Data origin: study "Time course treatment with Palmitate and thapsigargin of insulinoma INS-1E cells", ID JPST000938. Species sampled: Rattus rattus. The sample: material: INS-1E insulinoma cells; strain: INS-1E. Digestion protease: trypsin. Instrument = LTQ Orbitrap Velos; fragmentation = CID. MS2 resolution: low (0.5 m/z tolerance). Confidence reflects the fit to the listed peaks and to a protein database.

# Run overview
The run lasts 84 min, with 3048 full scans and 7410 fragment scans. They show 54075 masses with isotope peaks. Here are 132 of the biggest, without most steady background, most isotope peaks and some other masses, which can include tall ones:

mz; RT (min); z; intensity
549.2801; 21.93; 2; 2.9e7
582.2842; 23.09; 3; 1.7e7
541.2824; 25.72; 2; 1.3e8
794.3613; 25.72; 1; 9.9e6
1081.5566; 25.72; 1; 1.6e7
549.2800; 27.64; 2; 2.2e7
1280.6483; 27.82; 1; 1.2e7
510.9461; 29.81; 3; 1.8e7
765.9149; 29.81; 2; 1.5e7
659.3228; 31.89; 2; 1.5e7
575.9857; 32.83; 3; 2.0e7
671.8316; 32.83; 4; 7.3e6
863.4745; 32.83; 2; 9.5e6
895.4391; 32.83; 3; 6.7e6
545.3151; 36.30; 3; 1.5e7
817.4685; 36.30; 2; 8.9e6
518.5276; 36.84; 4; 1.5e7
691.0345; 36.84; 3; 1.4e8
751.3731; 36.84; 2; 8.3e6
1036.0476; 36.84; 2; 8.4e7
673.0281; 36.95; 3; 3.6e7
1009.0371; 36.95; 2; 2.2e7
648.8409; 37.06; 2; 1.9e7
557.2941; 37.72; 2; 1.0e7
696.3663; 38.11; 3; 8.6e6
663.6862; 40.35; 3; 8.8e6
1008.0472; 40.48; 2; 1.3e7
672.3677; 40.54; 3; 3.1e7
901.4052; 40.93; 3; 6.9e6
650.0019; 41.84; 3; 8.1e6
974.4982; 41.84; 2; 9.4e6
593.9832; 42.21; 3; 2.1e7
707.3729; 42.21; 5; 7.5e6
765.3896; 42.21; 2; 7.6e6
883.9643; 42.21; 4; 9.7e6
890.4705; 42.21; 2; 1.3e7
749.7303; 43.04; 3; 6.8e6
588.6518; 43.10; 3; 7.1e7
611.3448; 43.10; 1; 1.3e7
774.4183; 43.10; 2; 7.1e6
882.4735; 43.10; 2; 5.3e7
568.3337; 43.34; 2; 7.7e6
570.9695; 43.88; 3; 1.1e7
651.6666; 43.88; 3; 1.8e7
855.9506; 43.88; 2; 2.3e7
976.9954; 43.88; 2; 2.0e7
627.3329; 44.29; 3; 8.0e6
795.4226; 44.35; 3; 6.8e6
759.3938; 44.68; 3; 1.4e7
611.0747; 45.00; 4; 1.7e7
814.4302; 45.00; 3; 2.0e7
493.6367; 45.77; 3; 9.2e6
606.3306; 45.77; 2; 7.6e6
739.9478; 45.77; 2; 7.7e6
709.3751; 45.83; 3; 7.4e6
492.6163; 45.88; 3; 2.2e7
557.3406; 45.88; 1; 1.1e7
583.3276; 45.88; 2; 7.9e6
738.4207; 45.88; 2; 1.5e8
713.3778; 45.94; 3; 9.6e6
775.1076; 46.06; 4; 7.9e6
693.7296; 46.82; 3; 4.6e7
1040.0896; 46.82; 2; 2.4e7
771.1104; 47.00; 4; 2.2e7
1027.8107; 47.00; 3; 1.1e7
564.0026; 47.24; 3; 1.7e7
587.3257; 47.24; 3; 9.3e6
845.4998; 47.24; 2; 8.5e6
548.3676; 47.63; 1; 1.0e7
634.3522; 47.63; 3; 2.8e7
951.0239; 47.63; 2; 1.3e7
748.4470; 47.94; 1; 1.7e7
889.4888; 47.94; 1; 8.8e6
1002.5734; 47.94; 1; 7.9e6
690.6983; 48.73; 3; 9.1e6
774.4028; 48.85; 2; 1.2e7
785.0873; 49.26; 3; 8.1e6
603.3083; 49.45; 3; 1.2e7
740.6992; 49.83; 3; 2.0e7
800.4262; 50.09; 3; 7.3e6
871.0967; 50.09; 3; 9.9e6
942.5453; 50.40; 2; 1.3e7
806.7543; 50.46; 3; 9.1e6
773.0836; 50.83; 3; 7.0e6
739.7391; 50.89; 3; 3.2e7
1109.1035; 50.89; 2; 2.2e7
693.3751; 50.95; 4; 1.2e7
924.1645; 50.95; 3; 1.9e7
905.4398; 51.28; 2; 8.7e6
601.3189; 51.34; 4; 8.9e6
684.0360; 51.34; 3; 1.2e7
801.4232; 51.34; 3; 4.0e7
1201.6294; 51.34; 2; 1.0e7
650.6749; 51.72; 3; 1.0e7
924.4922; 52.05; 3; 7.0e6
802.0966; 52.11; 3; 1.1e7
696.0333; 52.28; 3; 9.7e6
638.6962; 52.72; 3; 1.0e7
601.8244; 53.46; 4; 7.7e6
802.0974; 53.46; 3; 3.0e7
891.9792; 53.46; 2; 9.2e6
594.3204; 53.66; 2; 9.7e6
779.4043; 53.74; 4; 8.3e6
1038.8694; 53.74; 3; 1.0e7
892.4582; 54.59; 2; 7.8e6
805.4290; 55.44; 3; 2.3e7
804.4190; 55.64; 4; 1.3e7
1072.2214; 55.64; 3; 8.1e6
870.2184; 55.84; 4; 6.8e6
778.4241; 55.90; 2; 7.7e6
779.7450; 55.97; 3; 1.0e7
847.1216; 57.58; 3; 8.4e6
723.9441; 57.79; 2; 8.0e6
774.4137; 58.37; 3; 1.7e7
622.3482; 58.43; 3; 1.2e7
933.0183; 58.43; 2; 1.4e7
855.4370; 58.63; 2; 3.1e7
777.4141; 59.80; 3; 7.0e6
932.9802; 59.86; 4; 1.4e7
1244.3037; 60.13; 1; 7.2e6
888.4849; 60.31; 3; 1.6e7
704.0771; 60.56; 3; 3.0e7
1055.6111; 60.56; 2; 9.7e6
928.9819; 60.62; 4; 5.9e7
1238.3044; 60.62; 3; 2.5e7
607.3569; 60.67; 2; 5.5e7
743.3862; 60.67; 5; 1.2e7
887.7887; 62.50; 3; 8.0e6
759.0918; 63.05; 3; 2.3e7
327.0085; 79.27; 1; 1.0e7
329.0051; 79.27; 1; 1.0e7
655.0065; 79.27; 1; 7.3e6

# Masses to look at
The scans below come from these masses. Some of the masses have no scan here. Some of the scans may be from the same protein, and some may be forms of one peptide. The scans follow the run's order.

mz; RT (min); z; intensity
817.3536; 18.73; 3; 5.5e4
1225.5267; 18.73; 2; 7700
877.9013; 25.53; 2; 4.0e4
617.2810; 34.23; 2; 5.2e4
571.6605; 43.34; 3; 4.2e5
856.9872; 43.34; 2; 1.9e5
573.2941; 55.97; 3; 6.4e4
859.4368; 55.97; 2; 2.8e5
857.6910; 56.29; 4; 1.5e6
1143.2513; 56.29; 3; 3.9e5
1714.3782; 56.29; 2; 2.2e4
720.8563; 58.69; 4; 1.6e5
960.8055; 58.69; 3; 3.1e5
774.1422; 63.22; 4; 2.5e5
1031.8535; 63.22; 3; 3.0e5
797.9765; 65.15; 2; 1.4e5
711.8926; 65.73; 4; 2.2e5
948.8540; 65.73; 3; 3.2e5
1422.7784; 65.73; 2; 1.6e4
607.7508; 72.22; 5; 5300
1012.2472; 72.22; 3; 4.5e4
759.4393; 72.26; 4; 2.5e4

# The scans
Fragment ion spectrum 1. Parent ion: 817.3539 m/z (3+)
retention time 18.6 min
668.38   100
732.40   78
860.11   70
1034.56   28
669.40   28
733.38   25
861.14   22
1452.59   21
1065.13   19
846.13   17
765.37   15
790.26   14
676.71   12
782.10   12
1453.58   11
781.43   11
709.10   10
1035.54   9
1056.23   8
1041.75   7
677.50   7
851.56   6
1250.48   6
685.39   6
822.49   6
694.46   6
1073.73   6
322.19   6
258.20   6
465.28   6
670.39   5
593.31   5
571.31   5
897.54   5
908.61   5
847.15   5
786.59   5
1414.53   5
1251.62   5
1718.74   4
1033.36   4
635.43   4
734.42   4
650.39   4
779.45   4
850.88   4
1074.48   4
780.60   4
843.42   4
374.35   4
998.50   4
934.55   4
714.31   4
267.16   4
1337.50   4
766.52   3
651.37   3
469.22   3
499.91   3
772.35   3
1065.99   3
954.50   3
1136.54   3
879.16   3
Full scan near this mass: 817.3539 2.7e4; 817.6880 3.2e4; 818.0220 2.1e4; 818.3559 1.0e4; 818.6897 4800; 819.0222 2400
Candidates, best first: {"[iTRAQ8plex]-C[Carbamidomethyl]QTAGPDSESDHEPPSEM[Oxidation]R": 0.99}
Source protein: Non-SMC condensin I complex, subunit G (Ncapg, D3ZD72, Rattus norvegicus)
Peak annotations: 322.19 is y2, 465.28 is b1, 499.91 is y8^2+, 593.31 is b2, 635.43 is y5, 694.46 is b3, 709.10 is y12^2+, 714.31 is y6-18, 732.40 is y6, 733.38 is y6 M+1, 765.37 is b4, 822.49 is b5, 850.88 is b13-18^2+, 860.11 is b13^2+, 879.16 is y16^2+, 908.61 is b14^2+, 998.50 is y8, 1034.56 is b7, 1035.54 is b7 M+1, 1065.13 is b17^2+, 1250.48 is b9, 1251.62 is b9 M+1, 1337.50 is b10, 1452.59 is b11, 1453.58 is b11 M+1, 1718.74 is b13

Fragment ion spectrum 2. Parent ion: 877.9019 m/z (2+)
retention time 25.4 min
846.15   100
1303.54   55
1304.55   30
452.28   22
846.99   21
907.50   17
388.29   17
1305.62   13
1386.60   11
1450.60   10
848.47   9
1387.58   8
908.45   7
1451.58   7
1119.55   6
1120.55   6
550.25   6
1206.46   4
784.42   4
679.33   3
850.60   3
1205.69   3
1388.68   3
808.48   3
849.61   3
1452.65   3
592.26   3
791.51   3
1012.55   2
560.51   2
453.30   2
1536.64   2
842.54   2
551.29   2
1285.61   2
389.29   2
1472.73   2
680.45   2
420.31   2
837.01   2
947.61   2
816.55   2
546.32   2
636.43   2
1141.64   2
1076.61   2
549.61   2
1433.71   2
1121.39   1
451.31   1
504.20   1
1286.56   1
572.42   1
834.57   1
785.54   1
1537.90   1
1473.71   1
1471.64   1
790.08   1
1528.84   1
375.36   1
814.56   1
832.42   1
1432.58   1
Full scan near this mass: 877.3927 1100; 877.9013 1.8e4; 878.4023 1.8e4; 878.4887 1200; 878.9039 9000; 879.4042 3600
Candidates, best first: {"[iTRAQ8plex]-M[Oxidation]PSPDVEEAGC[Carbamidomethyl]SR": 0.99}
Source protein: BRCA1-A complex subunit RAP80 (Uimc1, Q5PQK4, Rattus norvegicus)
Peak annotations: 452.28 is b1, 453.30 is b1 M+1, 550.25 is y5, 551.29 is y5 M+1, 560.51 is y10^2+, 636.43 is b3, 679.33 is y6, 808.48 is y7, 848.47 is b5, 849.61 is b5 M+1, 907.50 is y8, 908.45 is y8 M+1, 947.61 is b6, 1076.61 is b7, 1119.55 is y10, 1205.69 is b8, 1206.46 is y11, 1285.61 is y12-18, 1303.54 is y12, 1304.55 is y12 M+1

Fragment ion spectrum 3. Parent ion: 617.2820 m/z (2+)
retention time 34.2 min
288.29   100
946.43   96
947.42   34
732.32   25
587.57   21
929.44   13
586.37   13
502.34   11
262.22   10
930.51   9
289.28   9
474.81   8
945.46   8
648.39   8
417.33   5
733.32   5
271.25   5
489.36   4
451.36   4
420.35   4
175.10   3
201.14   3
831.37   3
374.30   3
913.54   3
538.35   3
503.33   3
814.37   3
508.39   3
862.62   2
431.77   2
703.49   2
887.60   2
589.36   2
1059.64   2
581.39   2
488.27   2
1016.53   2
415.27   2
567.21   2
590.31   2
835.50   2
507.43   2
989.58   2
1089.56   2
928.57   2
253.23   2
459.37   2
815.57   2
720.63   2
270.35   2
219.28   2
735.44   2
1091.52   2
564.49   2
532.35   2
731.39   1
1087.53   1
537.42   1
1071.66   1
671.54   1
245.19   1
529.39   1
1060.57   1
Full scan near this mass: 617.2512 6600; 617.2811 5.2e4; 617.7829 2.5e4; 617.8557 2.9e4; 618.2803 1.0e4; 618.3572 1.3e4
Candidates, best first: no confident match

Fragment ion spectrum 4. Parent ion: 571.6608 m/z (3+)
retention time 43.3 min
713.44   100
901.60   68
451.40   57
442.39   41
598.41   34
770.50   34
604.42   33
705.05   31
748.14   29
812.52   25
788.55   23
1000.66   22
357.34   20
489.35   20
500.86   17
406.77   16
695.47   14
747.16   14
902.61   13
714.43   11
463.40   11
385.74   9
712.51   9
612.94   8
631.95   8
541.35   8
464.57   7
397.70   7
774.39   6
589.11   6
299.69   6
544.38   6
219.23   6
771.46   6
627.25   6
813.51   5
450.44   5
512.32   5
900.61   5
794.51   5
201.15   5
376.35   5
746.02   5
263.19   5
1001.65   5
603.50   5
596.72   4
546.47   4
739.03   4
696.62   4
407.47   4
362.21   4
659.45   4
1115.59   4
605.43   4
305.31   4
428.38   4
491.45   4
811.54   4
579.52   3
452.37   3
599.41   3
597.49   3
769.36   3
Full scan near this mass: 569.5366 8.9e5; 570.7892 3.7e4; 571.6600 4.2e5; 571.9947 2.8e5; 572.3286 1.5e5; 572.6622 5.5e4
Candidates, best first: {"[iTRAQ8plex]-AIDPSLVDM[Oxidation]K[iTRAQ8plex]": 0.99}
Source protein: Calmin (Clmn, A0A8I5ZQ75, Rattus norvegicus)
Peak annotations: 357.34 is y3^2+, 376.35 is b1, 385.74 is b5-18^2+, 406.77 is y4^2+, 442.39 is b6-18^2+, 451.40 is y1, 452.37 is y1 M+1, 463.40 is y5^2+, 489.35 is b2, 500.86 is b7^2+, 598.41 is y2, 599.41 is y2 M+1, 604.42 is b3, 605.43 is b3 M+1, 612.94 is y8^2+, 631.95 is b9^2+, 695.47 is y3-18, 696.62 is y3-18 M+1, 713.44 is y3, 714.43 is y3 M+1, 770.50 is b5-18, 771.46 is b5-18 M+1, 788.55 is b5, 794.51 is y4-18, 812.52 is y4, 813.51 is y4 M+1, 901.60 is b6, 902.61 is b6 M+1, 1000.66 is b7, 1001.65 is b7 M+1, 1115.59 is b8

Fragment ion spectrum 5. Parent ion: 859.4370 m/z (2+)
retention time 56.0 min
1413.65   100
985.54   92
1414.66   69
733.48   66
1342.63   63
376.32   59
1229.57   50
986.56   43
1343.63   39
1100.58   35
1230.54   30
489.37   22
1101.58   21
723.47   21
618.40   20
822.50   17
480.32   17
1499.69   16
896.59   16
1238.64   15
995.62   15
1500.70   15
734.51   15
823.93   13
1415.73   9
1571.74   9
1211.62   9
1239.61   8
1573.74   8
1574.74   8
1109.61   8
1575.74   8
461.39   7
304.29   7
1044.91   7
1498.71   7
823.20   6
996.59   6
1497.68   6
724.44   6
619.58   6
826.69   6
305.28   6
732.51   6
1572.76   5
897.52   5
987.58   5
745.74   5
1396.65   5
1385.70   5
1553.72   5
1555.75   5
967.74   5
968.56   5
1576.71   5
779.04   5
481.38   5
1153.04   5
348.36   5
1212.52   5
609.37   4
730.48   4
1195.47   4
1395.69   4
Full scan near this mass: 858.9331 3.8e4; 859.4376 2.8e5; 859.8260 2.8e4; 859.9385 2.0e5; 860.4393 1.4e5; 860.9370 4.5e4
Candidates, best first: {"[iTRAQ8plex]-AIEDYVNEFSAR": 0.99}
Source protein: Complement component C9 (C9, Q62930, Rattus norvegicus)
Peak annotations: 348.36 is a1, 376.32 is b1, 461.39 is a2, 480.32 is y4, 481.38 is y4 M+1, 489.37 is b2, 609.37 is y5, 618.40 is b3, 619.58 is b3 M+1, 723.47 is y6, 724.44 is y6 M+1, 733.48 is b4, 734.51 is b4 M+1, 822.50 is y7, 896.59 is b5, 897.52 is b5 M+1, 985.54 is y8, 986.56 is y8 M+1, 995.62 is b6, 996.59 is b6 M+1, 1100.58 is y9, 1101.58 is y9 M+1, 1109.61 is b7, 1211.62 is y10-18, 1229.57 is y10, 1230.54 is y10 M+1, 1238.64 is b8, 1239.61 is b8 M+1, 1342.63 is y11, 1343.63 is y11 M+1, 1385.70 is b9

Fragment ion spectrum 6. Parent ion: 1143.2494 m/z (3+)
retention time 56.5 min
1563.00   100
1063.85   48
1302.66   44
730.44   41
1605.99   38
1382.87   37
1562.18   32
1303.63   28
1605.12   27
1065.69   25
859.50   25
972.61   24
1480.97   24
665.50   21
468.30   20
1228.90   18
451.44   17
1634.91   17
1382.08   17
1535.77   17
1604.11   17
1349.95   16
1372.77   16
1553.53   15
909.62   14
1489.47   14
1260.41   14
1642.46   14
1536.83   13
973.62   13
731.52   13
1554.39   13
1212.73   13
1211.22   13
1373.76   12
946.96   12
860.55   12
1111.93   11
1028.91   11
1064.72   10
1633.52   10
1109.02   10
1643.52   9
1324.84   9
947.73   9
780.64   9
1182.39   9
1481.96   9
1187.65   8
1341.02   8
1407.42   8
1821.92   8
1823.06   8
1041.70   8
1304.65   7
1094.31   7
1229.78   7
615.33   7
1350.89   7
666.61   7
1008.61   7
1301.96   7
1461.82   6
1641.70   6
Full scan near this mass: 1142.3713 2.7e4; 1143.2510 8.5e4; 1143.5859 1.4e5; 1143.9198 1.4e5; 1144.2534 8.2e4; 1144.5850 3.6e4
Candidates, best first: {"[iTRAQ8plex]-YFDEISQDTGK[iTRAQ8plex]YC[Carbamidomethyl]FGVEDTLK[iTRAQ8plex]": 0.99}
Source protein: Eukaryotic peptide chain release factor subunit 1 (Etf1, Q5U2Q7, Rattus norvegicus)
Peak annotations: 451.44 is y1, 468.30 is b1, 615.33 is b2, 665.50 is y3, 666.61 is y3 M+1, 730.44 is b3, 731.52 is b3 M+1, 780.64 is y4, 859.50 is b4, 860.55 is b4 M+1, 909.62 is y5, 946.96 is b11^2+, 972.61 is b5, 973.62 is b5 M+1, 1008.61 is y6, 1028.91 is b12^2+, 1041.70 is b6-18, 1063.85 is y13^2+, 1065.69 is y7, 1109.02 is b13^2+, 1182.39 is b14^2+, 1187.65 is b7, 1212.73 is y8, 1228.90 is y16^2+, 1260.41 is b16^2+, 1302.66 is b8, 1303.63 is b8 M+1, 1324.84 is b17^2+, 1349.95 is y18^2+, 1372.77 is y9, 1373.76 is y9 M+1, 1382.08 is b18^2+, 1407.42 is y19^2+, 1480.97 is y20^2+, 1489.47 is b20^2+, 1535.77 is y10, 1536.83 is y10 M+1

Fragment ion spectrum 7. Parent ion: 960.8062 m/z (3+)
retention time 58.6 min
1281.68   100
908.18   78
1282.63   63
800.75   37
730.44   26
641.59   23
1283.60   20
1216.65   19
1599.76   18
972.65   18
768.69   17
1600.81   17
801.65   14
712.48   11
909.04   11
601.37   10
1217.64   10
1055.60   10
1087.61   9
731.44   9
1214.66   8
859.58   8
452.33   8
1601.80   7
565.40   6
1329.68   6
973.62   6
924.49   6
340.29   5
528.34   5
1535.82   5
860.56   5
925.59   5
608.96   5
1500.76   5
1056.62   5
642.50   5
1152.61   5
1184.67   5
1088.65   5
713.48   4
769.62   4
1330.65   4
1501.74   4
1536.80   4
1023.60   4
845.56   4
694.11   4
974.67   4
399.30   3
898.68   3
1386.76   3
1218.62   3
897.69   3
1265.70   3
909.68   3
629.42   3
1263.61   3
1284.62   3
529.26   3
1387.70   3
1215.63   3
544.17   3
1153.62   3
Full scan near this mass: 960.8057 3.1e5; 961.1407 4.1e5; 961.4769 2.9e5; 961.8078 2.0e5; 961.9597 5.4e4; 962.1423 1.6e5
Candidates, best first: {"[iTRAQ8plex]-M[Oxidation]IM[Oxidation]FLDELGNVPELPDTTEHSR": 0.99}
Source protein: Ras GTPase-activating protein 1 (Rasa1, P50904, Rattus norvegicus)
Peak annotations: 399.30 is y3, 452.33 is b1, 528.34 is y4, 565.40 is b2, 629.42 is y5, 641.59 is y11^2+, 712.48 is b3, 730.44 is y6, 731.44 is y6 M+1, 800.75 is b11^2+, 845.56 is y7, 859.58 is b4, 860.56 is b4 M+1, 897.69 is y16^2+, 924.49 is y8-18, 972.65 is b5, 973.62 is b5 M+1, 1055.60 is y9, 1056.62 is y9 M+1, 1087.61 is b6, 1088.65 is b6 M+1, 1184.67 is y10, 1216.65 is b7, 1217.64 is b7 M+1, 1281.68 is y11, 1282.63 is y11 M+1, 1329.68 is b8, 1330.65 is b8 M+1, 1386.76 is b9, 1387.70 is b9 M+1, 1500.76 is b10, 1501.74 is b10 M+1, 1599.76 is b11, 1600.81 is b11 M+1

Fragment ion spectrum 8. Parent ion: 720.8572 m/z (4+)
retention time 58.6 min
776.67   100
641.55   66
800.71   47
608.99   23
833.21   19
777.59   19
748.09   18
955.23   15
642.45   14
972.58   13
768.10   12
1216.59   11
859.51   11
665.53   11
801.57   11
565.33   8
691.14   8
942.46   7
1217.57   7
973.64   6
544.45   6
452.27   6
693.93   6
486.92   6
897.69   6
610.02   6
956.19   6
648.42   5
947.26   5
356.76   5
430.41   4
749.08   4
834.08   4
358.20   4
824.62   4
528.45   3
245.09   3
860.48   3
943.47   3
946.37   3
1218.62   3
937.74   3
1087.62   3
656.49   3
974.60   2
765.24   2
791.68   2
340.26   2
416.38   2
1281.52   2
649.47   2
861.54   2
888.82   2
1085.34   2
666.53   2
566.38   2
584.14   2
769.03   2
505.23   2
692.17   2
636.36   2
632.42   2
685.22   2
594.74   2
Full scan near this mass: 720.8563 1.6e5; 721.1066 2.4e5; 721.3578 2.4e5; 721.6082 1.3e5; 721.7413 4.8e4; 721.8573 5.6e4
The same neutral mass as scan 7, in a different charge state and at about the same time. Recurring here: scan 7's b4, b5, b6, b7, b11^2+, y11, y11^2+ and y16^2+.
Candidates, best first: {"[iTRAQ8plex]-M[Oxidation]IM[Oxidation]FLDELGNVPELPDTTEHSR": 0.99}
Source protein: Ras GTPase-activating protein 1 (Rasa1, P50904, Rattus norvegicus)
Peak annotations: 245.09 is y2-17, 452.27 is b1, 565.33 is b2, 566.38 is b2 M+1, 608.99 is b7^2+, 641.55 is y11^2+, 665.53 is b8^2+, 691.14 is y12^2+, 748.09 is y13^2+, 776.67 is y14^2+, 800.71 is b11^2+, 833.21 is y15^2+, 859.51 is b4, 860.48 is b4 M+1, 897.69 is y16^2+, 942.46 is y8, 943.47 is y8 M+1, 955.23 is y17^2+, 972.58 is b5, 973.64 is b5 M+1, 1087.62 is b6, 1216.59 is b7, 1217.57 is b7 M+1, 1281.52 is y11

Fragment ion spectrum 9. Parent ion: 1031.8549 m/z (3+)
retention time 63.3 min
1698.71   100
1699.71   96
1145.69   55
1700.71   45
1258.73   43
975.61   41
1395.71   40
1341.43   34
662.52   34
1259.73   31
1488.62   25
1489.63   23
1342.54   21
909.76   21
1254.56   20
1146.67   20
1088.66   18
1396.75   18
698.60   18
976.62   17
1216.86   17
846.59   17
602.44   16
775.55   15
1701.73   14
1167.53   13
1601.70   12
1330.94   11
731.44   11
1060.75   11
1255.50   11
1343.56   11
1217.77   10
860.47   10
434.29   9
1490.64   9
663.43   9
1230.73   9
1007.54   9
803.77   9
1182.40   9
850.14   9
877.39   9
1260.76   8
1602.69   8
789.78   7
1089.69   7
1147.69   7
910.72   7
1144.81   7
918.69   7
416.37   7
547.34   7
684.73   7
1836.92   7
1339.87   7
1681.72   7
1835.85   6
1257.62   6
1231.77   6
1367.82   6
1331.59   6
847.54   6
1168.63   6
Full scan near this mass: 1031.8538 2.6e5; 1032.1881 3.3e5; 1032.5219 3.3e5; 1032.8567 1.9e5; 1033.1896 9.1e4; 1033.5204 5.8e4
Candidates, best first: {"[iTRAQ8plex]-ELDLAELGLHPLFSSC[Carbamidomethyl]FEEGELQR": 0.99}
Source protein: ATP-dependent RNA helicase DDX54 (Ddx54, D3ZHY6, Rattus norvegicus)
Peak annotations: 416.37 is y3, 434.29 is b1, 547.34 is b2, 602.44 is y5, 662.52 is b3, 663.43 is b3 M+1, 698.60 is b10^2+, 731.44 is y6, 775.55 is b4, 803.77 is b12^2+, 846.59 is b5, 847.54 is b5 M+1, 850.14 is y14^2+, 860.47 is y7, 877.39 is b13^2+, 909.76 is y15-18^2+, 918.69 is y15^2+, 975.61 is b6, 976.62 is b6 M+1, 1007.54 is y8, 1088.66 is b7, 1089.69 is b7 M+1, 1145.69 is b8, 1146.67 is b8 M+1, 1167.53 is y9, 1168.63 is y9 M+1, 1182.40 is b18^2+, 1216.86 is y21^2+, 1230.73 is a9, 1254.56 is y10, 1255.50 is y10 M+1, 1258.73 is b9, 1259.73 is b9 M+1, 1330.94 is y23^2+ or b21-18^2+, 1339.87 is b21^2+, 1341.43 is y11, 1342.54 is y11 M+1, 1367.82 is a10, 1395.71 is b10, 1396.75 is b10 M+1, 1488.62 is y12, 1489.63 is y12 M+1, 1601.70 is y13, 1602.69 is y13 M+1, 1681.72 is y14-17, 1698.71 is y14, 1699.71 is y14 M+1, 1835.85 is y15, 1836.92 is y15 M+1

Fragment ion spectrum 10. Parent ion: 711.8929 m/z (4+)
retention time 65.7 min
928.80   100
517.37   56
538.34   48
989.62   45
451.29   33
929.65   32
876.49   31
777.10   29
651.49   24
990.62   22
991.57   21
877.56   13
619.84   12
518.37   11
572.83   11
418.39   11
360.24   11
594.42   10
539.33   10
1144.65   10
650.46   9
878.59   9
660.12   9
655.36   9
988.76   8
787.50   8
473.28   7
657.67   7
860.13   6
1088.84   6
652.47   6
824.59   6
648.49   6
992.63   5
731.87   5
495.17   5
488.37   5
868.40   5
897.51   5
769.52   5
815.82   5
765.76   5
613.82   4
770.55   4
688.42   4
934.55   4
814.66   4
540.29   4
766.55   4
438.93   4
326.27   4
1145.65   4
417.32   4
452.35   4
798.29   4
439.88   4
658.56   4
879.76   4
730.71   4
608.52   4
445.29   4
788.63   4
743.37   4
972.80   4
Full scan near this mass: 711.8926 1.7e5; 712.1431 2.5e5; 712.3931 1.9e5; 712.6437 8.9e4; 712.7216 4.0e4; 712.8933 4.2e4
Candidates, best first: {"[iTRAQ8plex]-LVPDM[Oxidation]IPEVVSEQVSSYLSK[iTRAQ8plex]": 0.99}
Source protein: Cytosolic non-specific dipeptidase (Cndp2, Q6Q0N1, Rattus norvegicus)
Peak annotations: 326.27 is y3^2+, 418.39 is b1, 451.29 is y1, 452.35 is y1 M+1, 517.37 is b2, 518.37 is b2 M+1, 538.34 is y2, 539.33 is y2 M+1, 651.49 is y3, 652.47 is y3 M+1, 814.66 is y4, 876.49 is b5, 877.56 is b5 M+1, 928.80 is y14^2+, 988.76 is y6, 989.62 is b6, 990.62 is b6 M+1

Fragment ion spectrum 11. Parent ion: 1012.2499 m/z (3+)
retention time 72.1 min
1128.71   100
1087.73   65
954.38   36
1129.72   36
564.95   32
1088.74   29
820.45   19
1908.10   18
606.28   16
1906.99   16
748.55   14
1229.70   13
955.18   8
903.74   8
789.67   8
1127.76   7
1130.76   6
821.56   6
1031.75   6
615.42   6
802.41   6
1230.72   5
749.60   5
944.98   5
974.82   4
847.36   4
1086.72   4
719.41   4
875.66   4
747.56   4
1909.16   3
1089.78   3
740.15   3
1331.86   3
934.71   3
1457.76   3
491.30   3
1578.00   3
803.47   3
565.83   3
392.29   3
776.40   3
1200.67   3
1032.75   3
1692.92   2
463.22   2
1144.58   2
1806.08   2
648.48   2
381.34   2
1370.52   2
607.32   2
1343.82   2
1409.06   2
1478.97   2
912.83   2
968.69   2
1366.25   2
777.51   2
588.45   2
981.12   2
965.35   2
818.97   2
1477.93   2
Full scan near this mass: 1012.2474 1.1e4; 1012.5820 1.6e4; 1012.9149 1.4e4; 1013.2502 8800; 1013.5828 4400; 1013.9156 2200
Candidates, best first: {"[iTRAQ8plex]-ETLVQLVPFFVDITPPGEPLSK[iTRAQ8plex]": 0.99}
Source protein: Sorting nexin 29 (Tnfrsf17, D3ZKQ8, Rattus norvegicus)
Peak annotations: 564.95 is y8^2+, 615.42 is y9^2+, 648.48 is b3, 747.56 is b4, 748.55 is y4, 749.60 is y4 M+1, 789.67 is b11^2+, 875.66 is b5, 903.74 is b13^2+, 934.71 is y6, 954.38 is b14^2+, 974.82 is y15^2+, 1031.75 is y7, 1032.75 is y7 M+1, 1087.73 is b7, 1088.74 is b7 M+1, 1128.71 is y8, 1129.72 is y8 M+1, 1229.70 is y9, 1230.72 is y9 M+1, 1331.86 is b9, 1457.76 is y11, 1478.97 is b10, 1578.00 is b11, 1692.92 is b12, 1806.08 is b13, 1906.99 is b14, 1908.10 is b14 M+1

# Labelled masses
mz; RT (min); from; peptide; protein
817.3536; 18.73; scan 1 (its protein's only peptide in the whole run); [iTRAQ8plex]-C[Carbamidomethyl]QTAGPDSESDHEPPSEM[Oxidation]R; Ncapg (rests on one peptide)
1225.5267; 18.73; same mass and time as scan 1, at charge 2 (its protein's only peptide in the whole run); [iTRAQ8plex]-C[Carbamidomethyl]QTAGPDSESDHEPPSEM[Oxidation]R; Ncapg (rests on one peptide)
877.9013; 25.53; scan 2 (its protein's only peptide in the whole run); [iTRAQ8plex]-M[Oxidation]PSPDVEEAGC[Carbamidomethyl]SR; Uimc1 (rests on one peptide)
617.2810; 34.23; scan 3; unlabelled; -
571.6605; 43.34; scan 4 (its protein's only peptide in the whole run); [iTRAQ8plex]-AIDPSLVDM[Oxidation]K[iTRAQ8plex]; Clmn (rests on one peptide)
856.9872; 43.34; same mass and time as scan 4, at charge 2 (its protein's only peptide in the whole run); [iTRAQ8plex]-AIDPSLVDM[Oxidation]K[iTRAQ8plex]; Clmn (rests on one peptide)
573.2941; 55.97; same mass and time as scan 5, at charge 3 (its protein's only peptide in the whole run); [iTRAQ8plex]-AIEDYVNEFSAR; C9 (rests on one peptide)
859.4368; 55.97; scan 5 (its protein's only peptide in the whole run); [iTRAQ8plex]-AIEDYVNEFSAR; C9 (rests on one peptide)
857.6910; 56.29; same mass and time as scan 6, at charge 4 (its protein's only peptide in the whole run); [iTRAQ8plex]-YFDEISQDTGK[iTRAQ8plex]YC[Carbamidomethyl]FGVEDTLK[iTRAQ8plex]; Etf1 (rests on one peptide)
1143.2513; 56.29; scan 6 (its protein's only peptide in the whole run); [iTRAQ8plex]-YFDEISQDTGK[iTRAQ8plex]YC[Carbamidomethyl]FGVEDTLK[iTRAQ8plex]; Etf1 (rests on one peptide)
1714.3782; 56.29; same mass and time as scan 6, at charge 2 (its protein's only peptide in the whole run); [iTRAQ8plex]-YFDEISQDTGK[iTRAQ8plex]YC[Carbamidomethyl]FGVEDTLK[iTRAQ8plex]; Etf1 (rests on one peptide)
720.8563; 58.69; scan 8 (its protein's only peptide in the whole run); [iTRAQ8plex]-M[Oxidation]IM[Oxidation]FLDELGNVPELPDTTEHSR; Rasa1 (rests on one peptide)
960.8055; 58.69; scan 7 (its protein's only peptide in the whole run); [iTRAQ8plex]-M[Oxidation]IM[Oxidation]FLDELGNVPELPDTTEHSR; Rasa1 (rests on one peptide)
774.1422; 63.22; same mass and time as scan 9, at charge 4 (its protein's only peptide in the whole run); [iTRAQ8plex]-ELDLAELGLHPLFSSC[Carbamidomethyl]FEEGELQR; Ddx54 (rests on one peptide)
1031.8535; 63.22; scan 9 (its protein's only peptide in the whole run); [iTRAQ8plex]-ELDLAELGLHPLFSSC[Carbamidomethyl]FEEGELQR; Ddx54 (rests on one peptide)
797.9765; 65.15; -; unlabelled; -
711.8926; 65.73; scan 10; [iTRAQ8plex]-LVPDM[Oxidation]IPEVVSEQVSSYLSK[iTRAQ8plex]; Cndp2
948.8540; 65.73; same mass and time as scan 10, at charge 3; [iTRAQ8plex]-LVPDM[Oxidation]IPEVVSEQVSSYLSK[iTRAQ8plex]; Cndp2
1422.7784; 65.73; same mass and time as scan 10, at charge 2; [iTRAQ8plex]-LVPDM[Oxidation]IPEVVSEQVSSYLSK[iTRAQ8plex]; Cndp2
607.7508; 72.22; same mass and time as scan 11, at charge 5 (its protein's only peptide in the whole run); [iTRAQ8plex]-ETLVQLVPFFVDITPPGEPLSK[iTRAQ8plex]; Tnfrsf17 (rests on one peptide)
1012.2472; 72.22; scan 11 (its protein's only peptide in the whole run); [iTRAQ8plex]-ETLVQLVPFFVDITPPGEPLSK[iTRAQ8plex]; Tnfrsf17 (rests on one peptide)
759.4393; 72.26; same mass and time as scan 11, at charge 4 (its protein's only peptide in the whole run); [iTRAQ8plex]-ETLVQLVPFFVDITPPGEPLSK[iTRAQ8plex]; Tnfrsf17 (rests on one peptide)